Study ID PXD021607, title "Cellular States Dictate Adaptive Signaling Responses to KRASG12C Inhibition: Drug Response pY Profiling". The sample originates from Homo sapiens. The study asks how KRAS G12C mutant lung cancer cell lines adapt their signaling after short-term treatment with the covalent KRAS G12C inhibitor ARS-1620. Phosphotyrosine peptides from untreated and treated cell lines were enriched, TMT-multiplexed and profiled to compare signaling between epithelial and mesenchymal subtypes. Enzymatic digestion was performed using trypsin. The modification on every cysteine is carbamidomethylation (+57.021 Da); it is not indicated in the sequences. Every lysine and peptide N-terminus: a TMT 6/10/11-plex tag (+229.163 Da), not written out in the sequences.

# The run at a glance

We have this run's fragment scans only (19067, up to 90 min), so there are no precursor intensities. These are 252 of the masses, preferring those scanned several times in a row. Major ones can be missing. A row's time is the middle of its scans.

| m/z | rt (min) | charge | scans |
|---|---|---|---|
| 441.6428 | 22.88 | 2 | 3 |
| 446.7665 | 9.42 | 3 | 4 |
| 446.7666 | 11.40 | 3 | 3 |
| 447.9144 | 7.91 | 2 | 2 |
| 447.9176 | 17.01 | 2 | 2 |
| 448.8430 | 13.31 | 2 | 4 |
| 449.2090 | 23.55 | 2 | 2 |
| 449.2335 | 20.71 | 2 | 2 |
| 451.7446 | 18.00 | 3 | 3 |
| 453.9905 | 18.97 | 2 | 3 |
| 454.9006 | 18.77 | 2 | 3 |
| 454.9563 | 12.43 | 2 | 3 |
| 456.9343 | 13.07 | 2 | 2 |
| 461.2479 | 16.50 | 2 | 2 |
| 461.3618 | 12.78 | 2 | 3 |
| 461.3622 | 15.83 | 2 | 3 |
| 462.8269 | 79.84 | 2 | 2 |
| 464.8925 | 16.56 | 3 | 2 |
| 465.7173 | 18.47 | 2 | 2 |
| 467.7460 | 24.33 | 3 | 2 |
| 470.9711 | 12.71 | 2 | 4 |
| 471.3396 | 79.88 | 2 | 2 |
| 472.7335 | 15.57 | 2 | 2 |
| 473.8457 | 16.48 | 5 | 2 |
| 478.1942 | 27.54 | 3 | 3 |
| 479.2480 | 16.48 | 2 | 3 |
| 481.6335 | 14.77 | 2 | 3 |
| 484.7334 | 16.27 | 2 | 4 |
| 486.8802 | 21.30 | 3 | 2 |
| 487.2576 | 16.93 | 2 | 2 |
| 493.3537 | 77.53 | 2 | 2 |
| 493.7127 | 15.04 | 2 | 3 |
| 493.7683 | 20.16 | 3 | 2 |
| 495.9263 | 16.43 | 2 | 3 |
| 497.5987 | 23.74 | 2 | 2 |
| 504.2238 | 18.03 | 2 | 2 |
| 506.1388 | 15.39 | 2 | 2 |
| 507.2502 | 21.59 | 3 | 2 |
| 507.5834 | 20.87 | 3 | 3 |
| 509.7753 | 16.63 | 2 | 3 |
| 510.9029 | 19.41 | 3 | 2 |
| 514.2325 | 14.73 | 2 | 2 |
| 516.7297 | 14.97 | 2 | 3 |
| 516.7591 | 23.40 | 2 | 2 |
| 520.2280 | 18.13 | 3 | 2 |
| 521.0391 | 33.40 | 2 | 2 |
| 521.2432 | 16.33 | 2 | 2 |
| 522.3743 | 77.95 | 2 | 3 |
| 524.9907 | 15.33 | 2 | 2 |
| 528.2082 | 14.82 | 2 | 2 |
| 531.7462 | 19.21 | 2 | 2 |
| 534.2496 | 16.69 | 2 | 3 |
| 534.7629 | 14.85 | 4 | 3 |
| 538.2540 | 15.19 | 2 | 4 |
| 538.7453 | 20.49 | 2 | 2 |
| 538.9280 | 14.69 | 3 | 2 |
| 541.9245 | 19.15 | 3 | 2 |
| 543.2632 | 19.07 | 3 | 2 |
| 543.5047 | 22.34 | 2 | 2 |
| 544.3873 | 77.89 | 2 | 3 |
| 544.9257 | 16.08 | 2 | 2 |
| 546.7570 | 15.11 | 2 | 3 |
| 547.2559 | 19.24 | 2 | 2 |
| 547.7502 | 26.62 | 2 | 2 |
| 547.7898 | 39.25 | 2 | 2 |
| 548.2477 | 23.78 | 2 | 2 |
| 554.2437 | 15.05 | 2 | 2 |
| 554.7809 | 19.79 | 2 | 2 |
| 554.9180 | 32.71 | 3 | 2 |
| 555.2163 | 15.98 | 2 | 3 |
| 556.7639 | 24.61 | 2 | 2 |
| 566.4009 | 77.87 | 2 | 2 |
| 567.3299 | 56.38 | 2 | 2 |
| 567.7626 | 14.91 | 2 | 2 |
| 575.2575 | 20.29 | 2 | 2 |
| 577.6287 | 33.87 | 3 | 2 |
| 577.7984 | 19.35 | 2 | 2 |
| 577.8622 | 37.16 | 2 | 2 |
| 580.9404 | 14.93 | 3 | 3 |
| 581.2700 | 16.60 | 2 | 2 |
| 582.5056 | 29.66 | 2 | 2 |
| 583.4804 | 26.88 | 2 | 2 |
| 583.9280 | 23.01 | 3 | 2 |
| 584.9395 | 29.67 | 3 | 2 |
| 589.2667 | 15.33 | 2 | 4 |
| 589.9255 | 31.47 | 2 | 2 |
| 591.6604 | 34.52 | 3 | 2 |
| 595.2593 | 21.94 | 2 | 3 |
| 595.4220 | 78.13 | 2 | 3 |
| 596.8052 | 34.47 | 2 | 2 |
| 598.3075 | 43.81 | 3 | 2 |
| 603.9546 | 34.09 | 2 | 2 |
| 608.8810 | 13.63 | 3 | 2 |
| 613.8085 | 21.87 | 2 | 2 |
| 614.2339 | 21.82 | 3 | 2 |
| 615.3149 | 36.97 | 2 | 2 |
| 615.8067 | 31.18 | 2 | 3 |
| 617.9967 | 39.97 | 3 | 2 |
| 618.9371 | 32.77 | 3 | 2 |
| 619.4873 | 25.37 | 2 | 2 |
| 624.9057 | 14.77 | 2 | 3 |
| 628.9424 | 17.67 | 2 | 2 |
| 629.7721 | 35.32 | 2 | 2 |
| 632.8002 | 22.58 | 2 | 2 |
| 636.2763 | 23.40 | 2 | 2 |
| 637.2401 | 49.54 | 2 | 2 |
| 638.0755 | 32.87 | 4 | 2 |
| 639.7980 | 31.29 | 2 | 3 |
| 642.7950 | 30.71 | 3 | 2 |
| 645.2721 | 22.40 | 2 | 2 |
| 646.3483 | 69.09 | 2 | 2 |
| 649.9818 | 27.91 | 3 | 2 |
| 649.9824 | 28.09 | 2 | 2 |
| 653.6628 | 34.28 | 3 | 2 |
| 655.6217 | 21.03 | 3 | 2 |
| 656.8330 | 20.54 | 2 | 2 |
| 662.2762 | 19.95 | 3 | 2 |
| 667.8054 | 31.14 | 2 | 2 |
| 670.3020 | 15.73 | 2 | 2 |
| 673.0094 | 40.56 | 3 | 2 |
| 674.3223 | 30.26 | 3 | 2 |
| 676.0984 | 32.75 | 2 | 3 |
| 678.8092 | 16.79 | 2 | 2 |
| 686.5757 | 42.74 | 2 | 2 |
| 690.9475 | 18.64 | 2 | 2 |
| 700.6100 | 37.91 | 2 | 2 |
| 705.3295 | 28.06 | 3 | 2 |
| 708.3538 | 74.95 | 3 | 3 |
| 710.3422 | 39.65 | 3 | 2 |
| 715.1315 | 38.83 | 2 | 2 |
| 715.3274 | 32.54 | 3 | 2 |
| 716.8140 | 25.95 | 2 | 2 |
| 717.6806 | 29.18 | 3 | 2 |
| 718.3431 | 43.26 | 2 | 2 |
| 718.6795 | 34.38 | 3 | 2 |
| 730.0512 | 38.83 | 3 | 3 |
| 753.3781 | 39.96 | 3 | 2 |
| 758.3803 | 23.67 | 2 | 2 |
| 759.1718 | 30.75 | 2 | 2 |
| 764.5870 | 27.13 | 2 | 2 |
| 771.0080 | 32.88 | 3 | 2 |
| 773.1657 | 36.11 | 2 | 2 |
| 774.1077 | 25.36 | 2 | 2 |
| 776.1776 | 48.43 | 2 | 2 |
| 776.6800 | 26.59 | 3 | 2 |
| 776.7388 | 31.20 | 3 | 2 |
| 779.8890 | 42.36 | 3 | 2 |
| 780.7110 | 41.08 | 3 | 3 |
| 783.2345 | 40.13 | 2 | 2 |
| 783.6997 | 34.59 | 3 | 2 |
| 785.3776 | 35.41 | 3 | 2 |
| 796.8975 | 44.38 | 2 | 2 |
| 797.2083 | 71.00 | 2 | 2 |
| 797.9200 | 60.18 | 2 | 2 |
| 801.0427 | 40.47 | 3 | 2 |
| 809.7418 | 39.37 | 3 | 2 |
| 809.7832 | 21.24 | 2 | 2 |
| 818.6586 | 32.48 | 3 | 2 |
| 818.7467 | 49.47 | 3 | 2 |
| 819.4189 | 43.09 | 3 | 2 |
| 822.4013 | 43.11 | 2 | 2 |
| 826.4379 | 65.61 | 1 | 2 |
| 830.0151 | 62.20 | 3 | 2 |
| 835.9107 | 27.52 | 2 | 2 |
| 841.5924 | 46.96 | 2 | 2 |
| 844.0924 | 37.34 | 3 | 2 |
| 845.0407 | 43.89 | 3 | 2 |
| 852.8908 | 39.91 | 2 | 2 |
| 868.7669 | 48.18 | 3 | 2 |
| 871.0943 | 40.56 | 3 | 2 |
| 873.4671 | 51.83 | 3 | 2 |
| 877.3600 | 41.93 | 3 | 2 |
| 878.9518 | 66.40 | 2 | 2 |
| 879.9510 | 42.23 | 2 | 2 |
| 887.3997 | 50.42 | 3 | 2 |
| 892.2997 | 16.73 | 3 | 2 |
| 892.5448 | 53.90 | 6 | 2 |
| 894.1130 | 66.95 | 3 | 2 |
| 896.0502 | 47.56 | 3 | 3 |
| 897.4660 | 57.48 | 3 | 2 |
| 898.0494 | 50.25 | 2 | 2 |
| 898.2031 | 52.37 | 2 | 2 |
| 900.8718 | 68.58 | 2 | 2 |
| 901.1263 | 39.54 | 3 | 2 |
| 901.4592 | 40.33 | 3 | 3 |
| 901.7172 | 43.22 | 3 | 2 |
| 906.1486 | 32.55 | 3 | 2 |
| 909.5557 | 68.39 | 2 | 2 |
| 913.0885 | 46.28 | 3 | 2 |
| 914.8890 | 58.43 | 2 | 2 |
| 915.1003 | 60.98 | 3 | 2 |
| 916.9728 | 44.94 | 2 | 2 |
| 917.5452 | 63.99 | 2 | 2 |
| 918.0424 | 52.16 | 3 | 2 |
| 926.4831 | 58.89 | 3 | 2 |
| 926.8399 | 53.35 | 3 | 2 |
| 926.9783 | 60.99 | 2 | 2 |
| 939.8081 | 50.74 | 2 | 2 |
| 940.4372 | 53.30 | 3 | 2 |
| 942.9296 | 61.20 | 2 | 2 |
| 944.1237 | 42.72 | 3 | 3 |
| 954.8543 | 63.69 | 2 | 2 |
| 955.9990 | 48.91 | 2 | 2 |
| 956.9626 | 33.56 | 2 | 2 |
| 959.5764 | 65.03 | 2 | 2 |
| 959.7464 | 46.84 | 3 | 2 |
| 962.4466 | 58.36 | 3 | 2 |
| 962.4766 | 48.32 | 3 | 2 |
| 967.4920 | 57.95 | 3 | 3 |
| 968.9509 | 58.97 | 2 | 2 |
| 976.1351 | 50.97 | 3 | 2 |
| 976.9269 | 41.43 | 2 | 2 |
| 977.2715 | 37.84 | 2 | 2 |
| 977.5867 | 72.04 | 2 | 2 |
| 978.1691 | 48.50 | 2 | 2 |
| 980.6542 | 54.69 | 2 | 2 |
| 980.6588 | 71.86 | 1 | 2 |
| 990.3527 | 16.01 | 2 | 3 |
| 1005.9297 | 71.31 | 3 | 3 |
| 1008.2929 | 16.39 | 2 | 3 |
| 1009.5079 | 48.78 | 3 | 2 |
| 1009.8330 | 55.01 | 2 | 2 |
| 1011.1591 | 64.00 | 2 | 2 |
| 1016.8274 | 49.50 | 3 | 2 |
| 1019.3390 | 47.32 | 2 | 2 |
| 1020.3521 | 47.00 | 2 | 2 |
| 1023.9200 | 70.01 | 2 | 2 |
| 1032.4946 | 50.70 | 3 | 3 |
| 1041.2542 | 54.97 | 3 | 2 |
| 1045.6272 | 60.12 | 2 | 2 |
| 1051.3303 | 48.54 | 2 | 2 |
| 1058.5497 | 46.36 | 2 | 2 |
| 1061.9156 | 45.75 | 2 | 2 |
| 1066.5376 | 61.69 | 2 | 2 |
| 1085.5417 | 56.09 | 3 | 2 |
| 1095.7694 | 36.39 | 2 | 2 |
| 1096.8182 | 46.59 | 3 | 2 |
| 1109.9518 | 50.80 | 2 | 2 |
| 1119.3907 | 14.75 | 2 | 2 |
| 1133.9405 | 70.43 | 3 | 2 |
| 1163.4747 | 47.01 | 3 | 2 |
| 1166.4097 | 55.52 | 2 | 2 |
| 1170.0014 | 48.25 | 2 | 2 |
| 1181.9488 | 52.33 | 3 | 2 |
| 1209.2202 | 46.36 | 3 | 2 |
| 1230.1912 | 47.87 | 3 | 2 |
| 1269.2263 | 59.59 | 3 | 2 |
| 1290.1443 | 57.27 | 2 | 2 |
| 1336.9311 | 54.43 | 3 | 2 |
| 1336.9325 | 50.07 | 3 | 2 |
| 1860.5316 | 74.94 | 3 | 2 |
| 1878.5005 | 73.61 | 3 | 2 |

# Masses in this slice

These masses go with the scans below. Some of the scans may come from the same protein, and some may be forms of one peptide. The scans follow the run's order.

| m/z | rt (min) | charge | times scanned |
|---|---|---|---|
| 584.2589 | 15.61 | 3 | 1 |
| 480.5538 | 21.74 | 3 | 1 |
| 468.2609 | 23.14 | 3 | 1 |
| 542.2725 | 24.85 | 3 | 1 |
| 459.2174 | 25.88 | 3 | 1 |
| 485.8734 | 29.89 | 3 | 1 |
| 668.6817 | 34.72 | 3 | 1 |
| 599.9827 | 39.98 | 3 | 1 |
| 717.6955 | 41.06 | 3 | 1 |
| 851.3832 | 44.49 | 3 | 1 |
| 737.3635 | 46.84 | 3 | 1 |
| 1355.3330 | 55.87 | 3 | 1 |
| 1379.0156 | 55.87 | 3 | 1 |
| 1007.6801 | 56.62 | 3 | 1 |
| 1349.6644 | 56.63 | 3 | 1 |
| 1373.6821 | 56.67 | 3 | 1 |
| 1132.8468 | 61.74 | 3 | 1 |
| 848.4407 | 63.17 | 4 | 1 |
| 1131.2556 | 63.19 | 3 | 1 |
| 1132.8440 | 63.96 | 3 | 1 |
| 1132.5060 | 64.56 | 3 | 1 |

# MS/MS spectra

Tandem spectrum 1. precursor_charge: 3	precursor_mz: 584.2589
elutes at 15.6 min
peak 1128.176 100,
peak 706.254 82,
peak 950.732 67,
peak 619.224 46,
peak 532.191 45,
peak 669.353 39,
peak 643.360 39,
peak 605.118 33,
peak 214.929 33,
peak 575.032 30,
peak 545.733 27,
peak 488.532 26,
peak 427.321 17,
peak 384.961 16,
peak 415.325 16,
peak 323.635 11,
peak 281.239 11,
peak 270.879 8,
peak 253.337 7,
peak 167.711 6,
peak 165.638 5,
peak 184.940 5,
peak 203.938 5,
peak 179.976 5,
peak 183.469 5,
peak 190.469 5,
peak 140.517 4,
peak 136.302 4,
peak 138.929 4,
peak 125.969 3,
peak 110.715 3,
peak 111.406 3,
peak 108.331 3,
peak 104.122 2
Best match: HNSTTSSTSSGGY[+79.9663]R, 90%
Fragment annotation: 706.254 is y(6); 619.224 is y(5); 532.191 is y(4); 669.353 is b(4)

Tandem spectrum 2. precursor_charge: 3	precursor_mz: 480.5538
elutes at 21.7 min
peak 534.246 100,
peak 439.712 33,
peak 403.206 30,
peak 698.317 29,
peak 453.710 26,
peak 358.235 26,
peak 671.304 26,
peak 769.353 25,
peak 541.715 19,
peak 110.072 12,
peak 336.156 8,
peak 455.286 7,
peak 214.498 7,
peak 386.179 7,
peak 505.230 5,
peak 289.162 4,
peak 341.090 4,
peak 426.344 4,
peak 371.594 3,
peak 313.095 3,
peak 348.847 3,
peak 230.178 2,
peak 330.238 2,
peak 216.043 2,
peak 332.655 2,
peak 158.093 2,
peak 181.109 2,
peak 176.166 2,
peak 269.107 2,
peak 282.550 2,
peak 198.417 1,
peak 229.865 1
Best match: QPY[+79.9663]AHMNGGR, 99%
Fragment annotation: 534.246 is y(5); 403.206 is y(4); 698.317 is b(3); 453.710 is b(5)++; 358.235 is b(1); 671.304 is y(6); 769.353 is b(4); 541.715 is y(9)++; 110.072 is immonium H; 336.156 is y(6)++; 455.286 is b(2); 386.179 is y(4)-NH3; 289.162 is y(3); 341.090 is internal-PY[+79.9663]; 313.095 is internal-PY[+79.9663]-CO; 330.238 is a(1); 216.043 is immonium Y(ph); 158.093 is y(1)-NH3; 269.107 is internal-HM

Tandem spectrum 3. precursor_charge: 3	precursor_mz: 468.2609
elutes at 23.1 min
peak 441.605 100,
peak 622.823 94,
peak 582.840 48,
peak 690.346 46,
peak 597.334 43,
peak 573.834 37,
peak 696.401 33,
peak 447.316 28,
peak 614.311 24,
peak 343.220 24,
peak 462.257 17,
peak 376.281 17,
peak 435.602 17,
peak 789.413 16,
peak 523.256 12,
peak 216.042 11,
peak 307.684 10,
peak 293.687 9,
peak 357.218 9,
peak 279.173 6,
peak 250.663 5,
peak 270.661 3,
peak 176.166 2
Best match: NRGGVY[+79.9663]AK, 99%
Fragment annotation: 690.346 is y(3); 597.334 is b(4)-NH3; 696.401 is b(5)-NH3; 447.316 is y(2); 462.257 is p-H2O+++; 376.281 is y(1); 435.602 is p-H3PO4+++; 789.413 is y(4); 216.042 is immonium Y(ph); 307.684 is b(4)++; 357.218 is b(5)++; 279.173 is b(3)++; 250.663 is b(2)++; 270.661 is b(3)-NH3++

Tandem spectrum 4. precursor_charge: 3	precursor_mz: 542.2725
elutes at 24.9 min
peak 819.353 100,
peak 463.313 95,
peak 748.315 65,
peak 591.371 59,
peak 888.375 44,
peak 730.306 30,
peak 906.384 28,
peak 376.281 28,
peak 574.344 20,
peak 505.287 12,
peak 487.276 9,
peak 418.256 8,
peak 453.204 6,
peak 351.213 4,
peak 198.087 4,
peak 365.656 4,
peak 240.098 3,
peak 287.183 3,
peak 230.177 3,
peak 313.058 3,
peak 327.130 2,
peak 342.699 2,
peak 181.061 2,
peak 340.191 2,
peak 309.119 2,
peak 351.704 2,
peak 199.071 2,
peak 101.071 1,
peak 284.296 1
Best match: TSSY[+79.9663]ASQQSK, 99%
Fragment annotation: 819.353 is b(5); 463.313 is y(2); 748.315 is b(4); 591.371 is y(3); 888.375 is b(6)-H2O; 730.306 is b(4)-H2O; 906.384 is b(6); 376.281 is y(1); 574.344 is y(3)-NH3; 505.287 is b(3); 487.276 is b(3)-H2O; 418.256 is b(2); 351.213 is y(4)-H2O++; 287.183 is y(3)-H2O++; 351.704 is y(4)-NH3++; 101.071 is immonium Q

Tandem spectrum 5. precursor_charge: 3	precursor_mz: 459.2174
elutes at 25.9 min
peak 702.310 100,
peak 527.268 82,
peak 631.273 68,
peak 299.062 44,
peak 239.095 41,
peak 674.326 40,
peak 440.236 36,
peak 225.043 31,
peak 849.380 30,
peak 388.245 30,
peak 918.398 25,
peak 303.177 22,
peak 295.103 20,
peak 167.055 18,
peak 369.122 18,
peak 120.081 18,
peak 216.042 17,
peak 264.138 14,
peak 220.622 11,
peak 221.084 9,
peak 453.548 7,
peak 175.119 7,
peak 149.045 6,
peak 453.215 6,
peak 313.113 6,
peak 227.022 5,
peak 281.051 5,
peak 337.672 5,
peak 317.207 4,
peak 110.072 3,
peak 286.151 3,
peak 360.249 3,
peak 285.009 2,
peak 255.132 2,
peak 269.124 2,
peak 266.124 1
Best match: SAY[+79.9663]AFSHQR, 99%
Fragment annotation: 702.310 is b(4); 527.268 is y(4); 631.273 is b(3); 440.236 is y(3); 849.380 is b(5); 918.398 is b(6)-H2O; 303.177 is y(2); 120.081 is immonium F; 216.042 is immonium Y(ph); 264.138 is y(4)++; 220.622 is y(3)++; 453.548 is p-H2O+++ isotope; 175.119 is y(1); 453.215 is p-H2O+++; 337.672 is y(5)++; 110.072 is immonium H; 286.151 is y(2)-NH3; 360.249 is a(2); 255.132 is y(4)-H2O++; 266.124 is internal-HQ

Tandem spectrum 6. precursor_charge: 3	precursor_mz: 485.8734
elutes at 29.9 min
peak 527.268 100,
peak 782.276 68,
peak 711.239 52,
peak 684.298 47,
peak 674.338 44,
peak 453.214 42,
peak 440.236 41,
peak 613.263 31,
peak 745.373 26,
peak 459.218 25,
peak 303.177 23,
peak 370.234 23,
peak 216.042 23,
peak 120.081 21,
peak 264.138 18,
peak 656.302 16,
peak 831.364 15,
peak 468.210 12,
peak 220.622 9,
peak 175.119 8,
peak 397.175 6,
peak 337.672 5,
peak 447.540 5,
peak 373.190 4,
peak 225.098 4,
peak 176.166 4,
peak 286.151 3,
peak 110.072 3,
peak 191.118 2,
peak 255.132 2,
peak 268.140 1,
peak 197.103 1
Compared with scan 5, this peptide measures about 79.97 Da heavier. The peaks in common include scan 5's y(1), y(2), y(3), y(3)++, y(4), y(4)++ and y(5)++. Moved by the same mass: that scan's b(3) to 711.239, b(4) to 782.276.
Best match: S[+79.9663]AY[+79.9663]AFSHQR, 99%
Fragment annotation: 527.268 is y(4); 782.276 is b(4); 711.239 is b(3); 684.298 is b(4)-H3PO4; 674.338 is y(5); 453.214 is p-H3PO4+++; 440.236 is y(3); 613.263 is b(3)-H3PO4; 745.373 is y(6); 303.177 is y(2); 216.042 is immonium Y(ph); 120.081 is immonium F; 264.138 is y(4)++; 831.364 is b(5)-H3PO4; 468.210 is b(2); 220.622 is y(3)++; 175.119 is y(1); 337.672 is y(5)++; 373.190 is y(6)++; 225.098 is internal-SH; 286.151 is y(2)-NH3; 110.072 is immonium H; 255.132 is y(4)-H2O++; 197.103 is internal-SH-CO

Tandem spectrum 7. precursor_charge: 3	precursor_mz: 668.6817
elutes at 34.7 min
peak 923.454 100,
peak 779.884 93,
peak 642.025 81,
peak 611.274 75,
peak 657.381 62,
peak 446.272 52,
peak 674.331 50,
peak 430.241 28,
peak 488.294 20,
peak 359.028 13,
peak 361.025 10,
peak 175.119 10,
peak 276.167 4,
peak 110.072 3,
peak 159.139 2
Best match: GALADY[+79.9663]EGKDVATR, 90%
Fragment annotation: 779.884 is b(10)++; 657.381 is b(5); 446.272 is y(4); 674.331 is y(9)++; 488.294 is y(7)++; 175.119 is y(1); 276.167 is y(2)

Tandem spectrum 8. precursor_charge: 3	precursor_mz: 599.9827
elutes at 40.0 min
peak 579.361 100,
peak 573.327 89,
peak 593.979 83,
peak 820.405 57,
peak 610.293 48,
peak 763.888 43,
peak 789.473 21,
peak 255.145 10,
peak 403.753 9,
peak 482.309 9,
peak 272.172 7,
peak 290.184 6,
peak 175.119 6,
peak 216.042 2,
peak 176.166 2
Best match: SLY[+79.9663]TSMARPPLPR, 80%
Fragment annotation: 579.361 is y(5); 593.979 is p-H2O+++; 610.293 is b(8)++; 763.888 is b(11)++; 789.473 is y(7)-NH3; 255.145 is y(2)-NH3; 403.753 is y(7)++; 482.309 is y(4); 272.172 is y(2); 290.184 is y(5)++; 175.119 is y(1); 216.042 is immonium Y(ph)

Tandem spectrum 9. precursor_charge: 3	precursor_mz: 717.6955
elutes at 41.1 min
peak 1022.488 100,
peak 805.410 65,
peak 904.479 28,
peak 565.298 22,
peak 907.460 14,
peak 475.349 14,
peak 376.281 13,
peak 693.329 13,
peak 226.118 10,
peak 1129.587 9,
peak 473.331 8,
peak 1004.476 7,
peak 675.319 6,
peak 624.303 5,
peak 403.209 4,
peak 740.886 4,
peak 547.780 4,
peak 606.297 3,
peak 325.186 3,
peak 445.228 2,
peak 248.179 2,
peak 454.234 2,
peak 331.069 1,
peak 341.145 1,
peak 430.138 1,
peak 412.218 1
Best match: DSSSSLTDPQVSY[+79.9663]VK, 99%
Fragment annotation: 1022.488 is b(8); 805.410 is y(4); 904.479 is y(5); 565.298 is y(7)++; 907.460 is b(7); 475.349 is y(2); 376.281 is y(1); 693.329 is b(5); 226.118 is internal-PQ; 1129.587 is y(7); 1004.476 is b(8)-H2O; 675.319 is b(5)-H2O; 403.209 is y(4)++; 606.297 is b(4); 325.186 is internal-PQV; 331.069 is internal-SY[+79.9663]; 341.145 is internal-DPQ; 430.138 is internal-VSY[+79.9663]

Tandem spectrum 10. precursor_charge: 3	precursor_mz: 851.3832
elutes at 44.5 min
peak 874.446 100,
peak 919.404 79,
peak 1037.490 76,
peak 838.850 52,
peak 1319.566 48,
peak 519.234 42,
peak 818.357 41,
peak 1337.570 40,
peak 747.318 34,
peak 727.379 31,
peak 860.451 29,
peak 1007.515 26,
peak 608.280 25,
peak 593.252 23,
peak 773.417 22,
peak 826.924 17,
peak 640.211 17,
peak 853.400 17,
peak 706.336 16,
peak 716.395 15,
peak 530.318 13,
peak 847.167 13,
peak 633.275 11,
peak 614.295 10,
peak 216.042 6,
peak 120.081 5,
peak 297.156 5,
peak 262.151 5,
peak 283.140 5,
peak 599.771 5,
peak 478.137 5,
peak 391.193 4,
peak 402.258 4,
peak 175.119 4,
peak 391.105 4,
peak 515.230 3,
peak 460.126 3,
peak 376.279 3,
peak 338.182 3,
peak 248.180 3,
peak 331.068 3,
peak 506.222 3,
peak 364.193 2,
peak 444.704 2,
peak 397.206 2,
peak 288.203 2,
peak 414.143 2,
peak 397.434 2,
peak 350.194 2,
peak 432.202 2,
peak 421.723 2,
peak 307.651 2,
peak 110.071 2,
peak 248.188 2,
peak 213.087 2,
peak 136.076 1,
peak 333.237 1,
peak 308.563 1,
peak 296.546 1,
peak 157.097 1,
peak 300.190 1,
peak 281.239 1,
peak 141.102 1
Best match: ATQWGSFY[+79.9663]SPAQTANNPCSR, 95%
Fragment annotation: 919.404 is y(8); 1319.566 is b(9)-H2O; 519.234 is y(4); 818.357 is y(7); 1337.570 is b(9); 747.318 is y(6); 860.451 is b(6); 1007.515 is b(7); 608.280 is y(11)++; 773.417 is b(5); 716.395 is b(4); 530.318 is b(3); 633.275 is y(5); 216.042 is immonium Y(ph); 120.081 is immonium F; 297.156 is internal-PAQ; 262.151 is y(2); 599.771 is y(11)-NH3++; 478.137 is internal-SFY[+79.9663]; 402.258 is b(2); 175.119 is y(1); 391.105 is internal-FY[+79.9663]; 515.230 is y(9)-H2O++; 460.126 is internal-SFY[+79.9663]-H2O; 331.068 is internal-Y[+79.9663]S; 136.076 is immonium Y

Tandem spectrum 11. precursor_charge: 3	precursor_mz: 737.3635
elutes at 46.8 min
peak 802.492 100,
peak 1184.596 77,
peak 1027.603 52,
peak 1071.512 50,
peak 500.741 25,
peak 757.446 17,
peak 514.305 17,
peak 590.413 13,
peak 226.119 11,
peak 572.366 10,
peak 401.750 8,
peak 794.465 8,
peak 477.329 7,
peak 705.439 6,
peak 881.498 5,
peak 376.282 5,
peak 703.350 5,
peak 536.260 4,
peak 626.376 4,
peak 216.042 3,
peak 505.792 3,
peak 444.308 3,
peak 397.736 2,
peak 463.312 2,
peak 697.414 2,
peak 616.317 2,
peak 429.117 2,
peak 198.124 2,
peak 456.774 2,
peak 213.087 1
Best match: AAEDSPY[+79.9663]WVSPAYSK picked at isotope +1, 90%
Fragment annotation: 794.465 is y(5); 881.498 is y(6); 376.282 is y(1); 703.350 is b(5); 626.376 is y(3); 216.042 is immonium Y(ph); 397.736 is y(5)++; 463.312 is y(2); 697.414 is y(4); 616.317 is b(4)

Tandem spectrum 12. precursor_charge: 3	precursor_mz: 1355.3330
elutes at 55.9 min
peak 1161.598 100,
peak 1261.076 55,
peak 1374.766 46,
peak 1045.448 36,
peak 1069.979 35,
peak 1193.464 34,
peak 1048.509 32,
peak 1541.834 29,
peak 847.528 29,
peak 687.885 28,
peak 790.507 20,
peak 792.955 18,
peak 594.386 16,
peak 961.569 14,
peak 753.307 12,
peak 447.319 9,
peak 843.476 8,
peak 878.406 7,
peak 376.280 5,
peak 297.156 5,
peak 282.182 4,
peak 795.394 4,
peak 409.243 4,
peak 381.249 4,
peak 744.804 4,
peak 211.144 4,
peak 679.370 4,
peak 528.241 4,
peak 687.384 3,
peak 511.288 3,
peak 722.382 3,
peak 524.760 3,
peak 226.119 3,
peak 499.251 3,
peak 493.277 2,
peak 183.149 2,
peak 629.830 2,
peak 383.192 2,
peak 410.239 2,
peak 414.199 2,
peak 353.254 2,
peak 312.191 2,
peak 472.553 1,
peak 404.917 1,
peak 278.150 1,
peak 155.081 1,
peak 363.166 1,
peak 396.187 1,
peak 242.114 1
Best match: ENSGSSSIGIPIAVPTPSPPTIGPAPGSAPGSQY[+79.9663]GTM[+15.9949]TR picked at isotope +2, 60%
Fragment annotation: 1161.598 is b(10); 1261.076 is y(25)++; 1069.979 is y(21)++; 1193.464 is y(10); 1048.509 is b(9); 1541.834 is b(14); 753.307 is y(14)++; 878.406 is b(7); 282.182 is internal-PIA; 409.243 is internal-PPTI; 381.249 is internal-IGIP; 211.144 is internal-IP; 226.119 is internal-GPA; 183.149 is internal-IP-CO; 383.192 is internal-PTPS; 312.191 is internal-PTI; 155.081 is internal-GP; 242.114 is internal-PGS

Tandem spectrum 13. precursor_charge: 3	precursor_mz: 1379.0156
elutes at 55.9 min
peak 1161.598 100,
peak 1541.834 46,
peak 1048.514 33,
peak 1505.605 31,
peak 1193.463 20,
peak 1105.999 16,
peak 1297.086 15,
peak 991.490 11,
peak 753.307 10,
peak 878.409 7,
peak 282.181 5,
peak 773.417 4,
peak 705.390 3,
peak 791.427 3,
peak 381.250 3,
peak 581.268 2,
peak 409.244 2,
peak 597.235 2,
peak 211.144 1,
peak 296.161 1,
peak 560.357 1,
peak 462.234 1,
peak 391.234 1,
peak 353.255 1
Best match: ENSGSSSIGIPIAVPTPSPPTIGPAAPGSAPGSQY[+79.9663]GTM[+15.9949]TR picked at isotope +2, 60%
Fragment annotation: 1161.598 is b(10); 1541.834 is b(14); 1048.514 is b(9); 1505.605 is y(14); 1193.463 is y(10); 991.490 is b(8); 753.307 is y(14)++; 878.409 is b(7); 282.181 is internal-PIA; 381.250 is internal-IGIP; 581.268 is y(5); 409.244 is internal-PPTI; 597.235 is y(10)++; 211.144 is internal-IP; 296.161 is internal-PTP

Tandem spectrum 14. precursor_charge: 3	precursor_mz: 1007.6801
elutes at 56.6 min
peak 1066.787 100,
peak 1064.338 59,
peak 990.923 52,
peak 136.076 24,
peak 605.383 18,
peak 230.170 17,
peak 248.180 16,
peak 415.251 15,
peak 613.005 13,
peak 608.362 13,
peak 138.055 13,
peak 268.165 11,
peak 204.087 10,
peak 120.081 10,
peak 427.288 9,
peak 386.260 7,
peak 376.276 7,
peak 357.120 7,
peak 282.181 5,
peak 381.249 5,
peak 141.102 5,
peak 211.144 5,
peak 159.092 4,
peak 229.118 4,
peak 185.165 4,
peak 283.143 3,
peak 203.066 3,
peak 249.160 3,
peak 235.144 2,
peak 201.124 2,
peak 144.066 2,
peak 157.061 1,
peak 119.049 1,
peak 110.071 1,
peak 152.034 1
Best match: unidentified

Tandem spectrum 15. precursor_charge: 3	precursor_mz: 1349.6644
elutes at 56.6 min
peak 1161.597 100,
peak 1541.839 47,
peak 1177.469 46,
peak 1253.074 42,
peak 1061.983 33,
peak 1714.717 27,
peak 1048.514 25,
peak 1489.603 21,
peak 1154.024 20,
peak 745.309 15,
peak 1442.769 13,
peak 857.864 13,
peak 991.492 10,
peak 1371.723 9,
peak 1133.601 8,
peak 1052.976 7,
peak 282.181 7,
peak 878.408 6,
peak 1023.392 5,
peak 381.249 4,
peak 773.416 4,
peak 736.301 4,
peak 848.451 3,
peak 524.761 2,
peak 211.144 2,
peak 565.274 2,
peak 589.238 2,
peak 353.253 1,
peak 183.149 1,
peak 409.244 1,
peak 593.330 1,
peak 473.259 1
Best match: ENSGSSSIGIPIAVPTPSPPTIGPAPGSAPGSQY[+79.9663]GTMTR picked at isotope +1, 90%
Fragment annotation: 1161.597 is b(10); 1541.839 is b(14); 1177.469 is y(10); 1253.074 is y(25)++; 1061.983 is y(21)++; 1714.717 is y(17); 1048.514 is b(9); 1489.603 is y(14); 1154.024 is y(23)++; 745.309 is y(14)++; 1442.769 is b(13); 857.864 is y(17)++; 991.492 is b(8); 1371.723 is b(12); 1133.601 is a(10); 1052.976 is y(21)-H2O++; 282.181 is internal-PIA; 878.408 is b(7); 1023.392 is y(8); 381.249 is internal-IGIP; 736.301 is y(14)-H2O++; 211.144 is internal-IP; 565.274 is y(5); 589.238 is y(10)++; 183.149 is internal-IP-CO; 409.244 is internal-PPTI; 593.330 is internal-PSPPTI; 473.259 is b(2)

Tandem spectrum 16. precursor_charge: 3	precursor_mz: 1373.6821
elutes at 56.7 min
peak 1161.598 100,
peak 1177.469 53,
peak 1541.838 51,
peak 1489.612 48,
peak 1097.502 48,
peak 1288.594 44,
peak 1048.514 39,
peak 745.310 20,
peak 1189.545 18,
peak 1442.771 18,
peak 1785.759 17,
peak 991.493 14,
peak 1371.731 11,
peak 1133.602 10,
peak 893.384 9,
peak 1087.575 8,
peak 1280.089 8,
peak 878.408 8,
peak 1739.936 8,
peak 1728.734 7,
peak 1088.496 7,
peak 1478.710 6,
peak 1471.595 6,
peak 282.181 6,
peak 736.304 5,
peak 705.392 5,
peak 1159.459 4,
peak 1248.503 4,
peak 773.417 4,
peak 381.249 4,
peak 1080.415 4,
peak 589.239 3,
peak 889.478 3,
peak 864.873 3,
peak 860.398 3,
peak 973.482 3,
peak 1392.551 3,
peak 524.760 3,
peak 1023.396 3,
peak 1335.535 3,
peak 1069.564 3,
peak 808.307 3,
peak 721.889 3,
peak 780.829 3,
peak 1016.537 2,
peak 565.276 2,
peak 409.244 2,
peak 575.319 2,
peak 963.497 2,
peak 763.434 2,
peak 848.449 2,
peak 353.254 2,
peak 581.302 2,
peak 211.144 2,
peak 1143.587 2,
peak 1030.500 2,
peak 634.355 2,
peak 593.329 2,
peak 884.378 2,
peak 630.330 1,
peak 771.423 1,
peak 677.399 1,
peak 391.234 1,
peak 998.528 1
Best match: ENSGSSSIGIPIAVPTPSPPTIGPAAPGSAPGSQY[+79.9663]GTMTR picked at isotope +2, 99%
Fragment annotation: 1161.598 is b(10); 1177.469 is y(10); 1541.838 is b(14); 1489.612 is y(14); 1097.502 is y(22)++; 1288.594 is y(26)++; 1048.514 is b(9); 745.310 is y(14)++; 1189.545 is y(24)++; 1442.771 is b(13); 1785.759 is y(18); 991.493 is b(8); 1371.731 is b(12); 1133.602 is a(10); 893.384 is y(18)++; 1280.089 is y(26)-NH3++; 878.408 is b(7); 1739.936 is b(16); 1728.734 is y(17); 1088.496 is y(22)-H2O++; 1478.710 is y(30)++; 1471.595 is y(14)-H2O; 282.181 is internal-PIA; 736.304 is y(14)-H2O++; 1159.459 is y(10)-H2O; 1248.503 is y(11); 381.249 is internal-IGIP; 1080.415 is y(9); 589.239 is y(10)++; 864.873 is y(17)++; 860.398 is b(7)-H2O; 973.482 is b(8)-H2O; 1392.551 is y(13); 1023.396 is y(8); 1335.535 is y(12); 808.307 is y(6); 780.829 is y(15)++; 565.276 is y(5); 409.244 is internal-PPTI; 963.497 is a(8); 211.144 is internal-IP; 1143.587 is b(10)-H2O; 1030.500 is b(9)-H2O; 593.329 is internal-PSPPTI; 884.378 is y(18)-H2O++

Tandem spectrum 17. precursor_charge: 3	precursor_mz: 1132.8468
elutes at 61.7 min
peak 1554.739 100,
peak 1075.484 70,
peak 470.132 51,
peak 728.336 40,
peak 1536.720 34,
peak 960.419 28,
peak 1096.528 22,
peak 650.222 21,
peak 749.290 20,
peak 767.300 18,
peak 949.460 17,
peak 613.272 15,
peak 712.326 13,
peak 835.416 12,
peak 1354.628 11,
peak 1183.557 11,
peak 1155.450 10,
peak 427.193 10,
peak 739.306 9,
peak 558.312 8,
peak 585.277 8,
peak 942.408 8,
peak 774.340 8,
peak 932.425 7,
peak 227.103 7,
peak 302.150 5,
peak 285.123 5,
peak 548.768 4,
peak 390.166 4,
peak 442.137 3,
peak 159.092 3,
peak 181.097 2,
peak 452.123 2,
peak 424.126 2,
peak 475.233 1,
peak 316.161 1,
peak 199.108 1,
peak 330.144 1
Best match: EAQYNNFSGNSLPEY[+79.9663]PTVPSYPGSGQWP picked at isotope +1, 40%; alternatively EAQYNNFSGNSLPEYPTVPSY[+79.9663]PGSGQWP picked at isotope +1, 20%; alternatively EAQYNNFSGNSLPEYPT[+79.9663]VPSYPGSGQWP picked at isotope +1, 10%; alternatively EAQYNNFSGNS[+79.9663]LPEYPTVPSYPGSGQWP picked at isotope +1, 10%
Fragment annotation for the leading candidate: 1554.739 is b(12); 1075.484 is y(10); 470.132 is internal-PEY[+79.9663]; 728.336 is y(7); 1536.720 is b(12)-H2O; 960.419 is y(9)-H2O; 1096.528 is b(7); 767.300 is internal-PEY[+79.9663]PTV; 949.460 is b(6); 613.272 is y(6)-H2O; 835.416 is b(5); 1354.628 is b(10); 1183.557 is b(8); 427.193 is internal-PGSGQ; 558.312 is b(3); 932.425 is b(6)-NH3; 227.103 is internal-PE; 302.150 is y(2); 442.137 is internal-Y[+79.9663]PT; 159.092 is immonium W; 181.097 is internal-PT-H2O; 452.123 is internal-PEY[+79.9663]-H2O; 424.126 is internal-Y[+79.9663]PT-H2O; 199.108 is internal-PT; 330.144 is internal-GSGQ

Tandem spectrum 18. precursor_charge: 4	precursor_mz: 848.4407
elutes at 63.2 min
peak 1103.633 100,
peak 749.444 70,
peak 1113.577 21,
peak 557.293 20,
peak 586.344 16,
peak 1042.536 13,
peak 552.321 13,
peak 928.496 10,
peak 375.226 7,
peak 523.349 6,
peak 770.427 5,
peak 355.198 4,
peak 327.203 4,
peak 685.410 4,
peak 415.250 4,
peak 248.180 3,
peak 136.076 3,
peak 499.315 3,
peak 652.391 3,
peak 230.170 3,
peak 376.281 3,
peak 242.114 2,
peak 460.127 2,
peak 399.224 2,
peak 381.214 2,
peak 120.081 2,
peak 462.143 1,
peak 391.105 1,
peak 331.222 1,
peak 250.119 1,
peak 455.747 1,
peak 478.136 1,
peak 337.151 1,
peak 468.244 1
Best match: TPASPSSANAFY[+79.9663]SLSPSTLVPSGLPEFK, 40%; alternatively TPASPSSANAFYSLS[+79.9663]PSTLVPSGLPEFK, 30%; alternatively TPASPSSANAFYSLSPS[+79.9663]TLVPSGLPEFK, 5%; alternatively TPASPSSANAFYS[+79.9663]LSPSTLVPSGLPEFK, 5%
Fragment annotation for the leading candidate: 1103.633 is y(8); 749.444 is y(4); 1113.577 is b(10); 586.344 is b(4); 1042.536 is b(9); 552.321 is y(8)++; 928.496 is b(8); 375.226 is y(4)++; 523.349 is y(2); 770.427 is b(6); 355.198 is internal-PSGL; 136.076 is immonium Y; 499.315 is b(3); 652.391 is y(3); 230.170 is cleaved tag; 376.281 is y(1); 242.114 is internal-PSG; 399.224 is internal-PSTL; 120.081 is immonium F; 462.143 is internal-AFY[+79.9663]; 391.105 is internal-FY[+79.9663]; 331.222 is b(1)

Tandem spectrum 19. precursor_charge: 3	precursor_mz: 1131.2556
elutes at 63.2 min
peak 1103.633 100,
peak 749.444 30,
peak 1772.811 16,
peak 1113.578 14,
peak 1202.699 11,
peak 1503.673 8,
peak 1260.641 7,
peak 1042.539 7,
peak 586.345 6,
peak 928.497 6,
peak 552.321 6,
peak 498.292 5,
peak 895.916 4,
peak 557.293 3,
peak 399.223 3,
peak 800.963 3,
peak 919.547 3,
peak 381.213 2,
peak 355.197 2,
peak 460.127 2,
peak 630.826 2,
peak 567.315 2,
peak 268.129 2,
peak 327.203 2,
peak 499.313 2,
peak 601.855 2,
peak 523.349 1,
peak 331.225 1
Best match: TPASPSSANAFY[+79.9663]SLSPSTLVPSGLPEFK picked at isotope +1, 85%
Fragment annotation: 1103.633 is y(8); 749.444 is y(4); 1772.811 is b(15)-H2O; 1113.578 is b(10); 1202.699 is y(9); 1503.673 is b(12); 1260.641 is b(11); 1042.539 is b(9); 586.345 is b(4); 928.497 is b(8); 552.321 is y(8)++; 498.292 is internal-PSTLV; 399.223 is internal-PSTL; 800.963 is y(13)++; 919.547 is y(6); 355.197 is internal-PSGL; 499.313 is b(3); 601.855 is y(9)++; 523.349 is y(2)

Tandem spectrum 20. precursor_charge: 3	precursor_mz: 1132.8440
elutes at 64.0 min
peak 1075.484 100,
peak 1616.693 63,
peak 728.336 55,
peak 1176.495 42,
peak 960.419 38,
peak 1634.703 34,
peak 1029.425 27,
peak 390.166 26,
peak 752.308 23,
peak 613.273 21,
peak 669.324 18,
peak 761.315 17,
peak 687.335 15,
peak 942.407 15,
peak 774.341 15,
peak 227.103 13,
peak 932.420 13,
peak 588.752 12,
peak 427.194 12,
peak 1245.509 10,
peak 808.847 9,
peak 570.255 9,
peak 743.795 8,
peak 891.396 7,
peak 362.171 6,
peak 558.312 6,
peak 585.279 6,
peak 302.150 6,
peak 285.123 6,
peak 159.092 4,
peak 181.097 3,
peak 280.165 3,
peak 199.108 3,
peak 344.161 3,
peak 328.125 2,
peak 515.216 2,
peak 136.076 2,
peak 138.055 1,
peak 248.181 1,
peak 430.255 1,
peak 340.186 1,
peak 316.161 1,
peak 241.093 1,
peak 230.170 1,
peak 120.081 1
Best match: EAQY[+79.9663]NNFSGNSLPEYPTVPSYPGSGQWP picked at isotope +1, 90%
Fragment annotation: 1075.484 is y(10); 1616.693 is b(12)-H2O; 728.336 is y(7); 1176.495 is b(7); 960.419 is y(9)-H2O; 1634.703 is b(12); 1029.425 is b(6); 390.166 is internal-PEY; 613.273 is y(6)-H2O; 687.335 is internal-PEYPTV; 227.103 is internal-PE; 427.194 is internal-PGSGQ; 1245.509 is b(8)-H2O; 891.396 is y(8); 362.171 is internal-YPT; 558.312 is b(3); 302.150 is y(2); 159.092 is immonium W; 181.097 is internal-PT-H2O; 199.108 is internal-PT; 344.161 is internal-YPT-H2O; 136.076 is immonium Y; 430.255 is b(2); 340.186 is internal-LPE; 230.170 is cleaved tag; 120.081 is immonium F

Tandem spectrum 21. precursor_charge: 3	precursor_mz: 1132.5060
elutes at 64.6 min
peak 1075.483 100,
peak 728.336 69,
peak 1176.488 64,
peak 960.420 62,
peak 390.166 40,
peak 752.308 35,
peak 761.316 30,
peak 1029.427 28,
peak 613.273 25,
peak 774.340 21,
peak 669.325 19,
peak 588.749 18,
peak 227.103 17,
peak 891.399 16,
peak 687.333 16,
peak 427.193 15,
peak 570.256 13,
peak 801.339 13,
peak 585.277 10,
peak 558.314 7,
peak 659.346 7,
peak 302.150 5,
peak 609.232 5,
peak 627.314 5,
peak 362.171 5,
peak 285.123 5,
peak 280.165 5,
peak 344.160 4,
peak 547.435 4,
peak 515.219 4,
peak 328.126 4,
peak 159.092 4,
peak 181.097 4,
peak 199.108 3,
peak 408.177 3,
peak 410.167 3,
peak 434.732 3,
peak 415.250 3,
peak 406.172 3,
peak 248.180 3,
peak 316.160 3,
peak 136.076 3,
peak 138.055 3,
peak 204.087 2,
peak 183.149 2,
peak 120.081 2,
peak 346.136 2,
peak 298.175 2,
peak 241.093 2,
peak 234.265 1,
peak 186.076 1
Best match: EAQY[+79.9663]NNFSGNSLPEYPTVPSYPGSGQWP, 90%
Fragment annotation: 1075.483 is y(10); 728.336 is y(7); 1176.488 is b(7); 960.420 is y(9)-H2O; 390.166 is internal-PEY; 1029.427 is b(6); 613.273 is y(6)-H2O; 227.103 is internal-PE; 891.399 is y(8); 687.333 is internal-PEYPTV; 427.193 is internal-PGSGQ; 801.339 is b(4); 558.314 is b(3); 302.150 is y(2); 362.171 is internal-YPT; 280.165 is internal-SLP-H2O; 344.160 is internal-YPT-H2O; 159.092 is immonium W; 181.097 is internal-PT-H2O; 199.108 is internal-PT; 406.172 is internal-NFSG; 136.076 is immonium Y; 120.081 is immonium F; 346.136 is internal-SGNS; 298.175 is internal-SLP

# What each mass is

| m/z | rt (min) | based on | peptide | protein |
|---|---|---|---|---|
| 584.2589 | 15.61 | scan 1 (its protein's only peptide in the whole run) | HNSTTSSTSSGGY[+79.9663]R | ABI1 (or a close relative) (rests on one peptide) |
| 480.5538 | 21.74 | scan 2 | QPY[+79.9663]AHMNGGR | IGF1R |
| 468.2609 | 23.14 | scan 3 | NRGGVY[+79.9663]AK | ATP8B1 |
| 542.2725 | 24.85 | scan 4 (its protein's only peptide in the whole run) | TSSY[+79.9663]ASQQSK | EEIG2 (rests on one peptide) |
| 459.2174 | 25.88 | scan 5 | SAY[+79.9663]AFSHQR | ATP8B1 |
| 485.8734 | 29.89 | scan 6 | S[+79.9663]AY[+79.9663]AFSHQR | ATP8B1 |
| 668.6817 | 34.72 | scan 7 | GALADY[+79.9663]EGKDVATR | ZNF185 |
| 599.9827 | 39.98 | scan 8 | SLY[+79.9663]TSMARPPLPR (uncertain) | MYO1E, if the peptide is right |
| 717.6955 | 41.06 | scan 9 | DSSSSLTDPQVSY[+79.9663]VK | FARP2 |
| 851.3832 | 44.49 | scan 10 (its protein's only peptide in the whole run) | ATQWGSFY[+79.9663]SPAQTANNPCSR | KIAA1549 (rests on one peptide) |
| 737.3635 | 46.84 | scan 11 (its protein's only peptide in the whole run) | AAEDSPY[+79.9663]WVSPAYSK picked at isotope +1 | WDR70 (rests on one peptide) |
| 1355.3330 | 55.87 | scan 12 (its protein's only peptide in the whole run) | ENSGSSSIGIPIAVPTPSPPTIGPAPGSAPGSQY[+79.9663]GTM[+15.9949]TR picked at isotope +2 (uncertain) | ABI1, if the peptide is right (rests on one peptide) |
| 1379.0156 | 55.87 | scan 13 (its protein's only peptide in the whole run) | ENSGSSSIGIPIAVPTPSPPTIGPAAPGSAPGSQY[+79.9663]GTM[+15.9949]TR picked at isotope +2 (uncertain) | a variant or close relative of ABI1, if the peptide is right (rests on one peptide) |
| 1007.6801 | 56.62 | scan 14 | unknown | - |
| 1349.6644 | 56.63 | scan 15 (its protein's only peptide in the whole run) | ENSGSSSIGIPIAVPTPSPPTIGPAPGSAPGSQY[+79.9663]GTMTR picked at isotope +1 | ABI1 (rests on one peptide) |
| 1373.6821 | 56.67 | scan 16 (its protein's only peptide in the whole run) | ENSGSSSIGIPIAVPTPSPPTIGPAAPGSAPGSQY[+79.9663]GTMTR picked at isotope +2 | a variant or close relative of ABI1 (rests on one peptide) |
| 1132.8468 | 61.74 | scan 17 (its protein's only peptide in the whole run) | EAQYNNFSGNSLPEY[+79.9663]PTVPSYPGSGQWP picked at isotope +1 (site uncertain) | SCAMP4 (rests on one peptide) |
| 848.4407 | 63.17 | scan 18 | TPASPSSANAFY[+79.9663]SLSPSTLVPSGLPEFK (site uncertain) | FARP2 |
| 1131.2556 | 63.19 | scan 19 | TPASPSSANAFY[+79.9663]SLSPSTLVPSGLPEFK picked at isotope +1 | FARP2 |
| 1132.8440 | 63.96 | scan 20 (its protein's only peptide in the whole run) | EAQY[+79.9663]NNFSGNSLPEYPTVPSYPGSGQWP picked at isotope +1 | SCAMP4 (rests on one peptide) |
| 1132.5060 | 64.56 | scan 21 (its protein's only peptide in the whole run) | EAQY[+79.9663]NNFSGNSLPEYPTVPSYPGSGQWP | SCAMP4 (rests on one peptide) |

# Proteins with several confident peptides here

- Scans 1, 15 and 16: 3 peptides of Isoform 2 of Abl interactor 1 (ABI1, Q8IZP0-2) or of its close relatives. Scans 12 and 13 may belong here too.
- Scans 3, 5 and 6: 2 peptides of Phospholipid-transporting ATPase IC (ATP8B1, O43520). These scans cover residues 774-781 and 1207-1215 of its 1251 residues.
- Scans 9, 18 and 19: 2 peptides of FERM, ARHGEF and pleckstrin domain-containing protein 2 (FARP2, O94887). These scans cover residues 396-438 of its 1054 residues.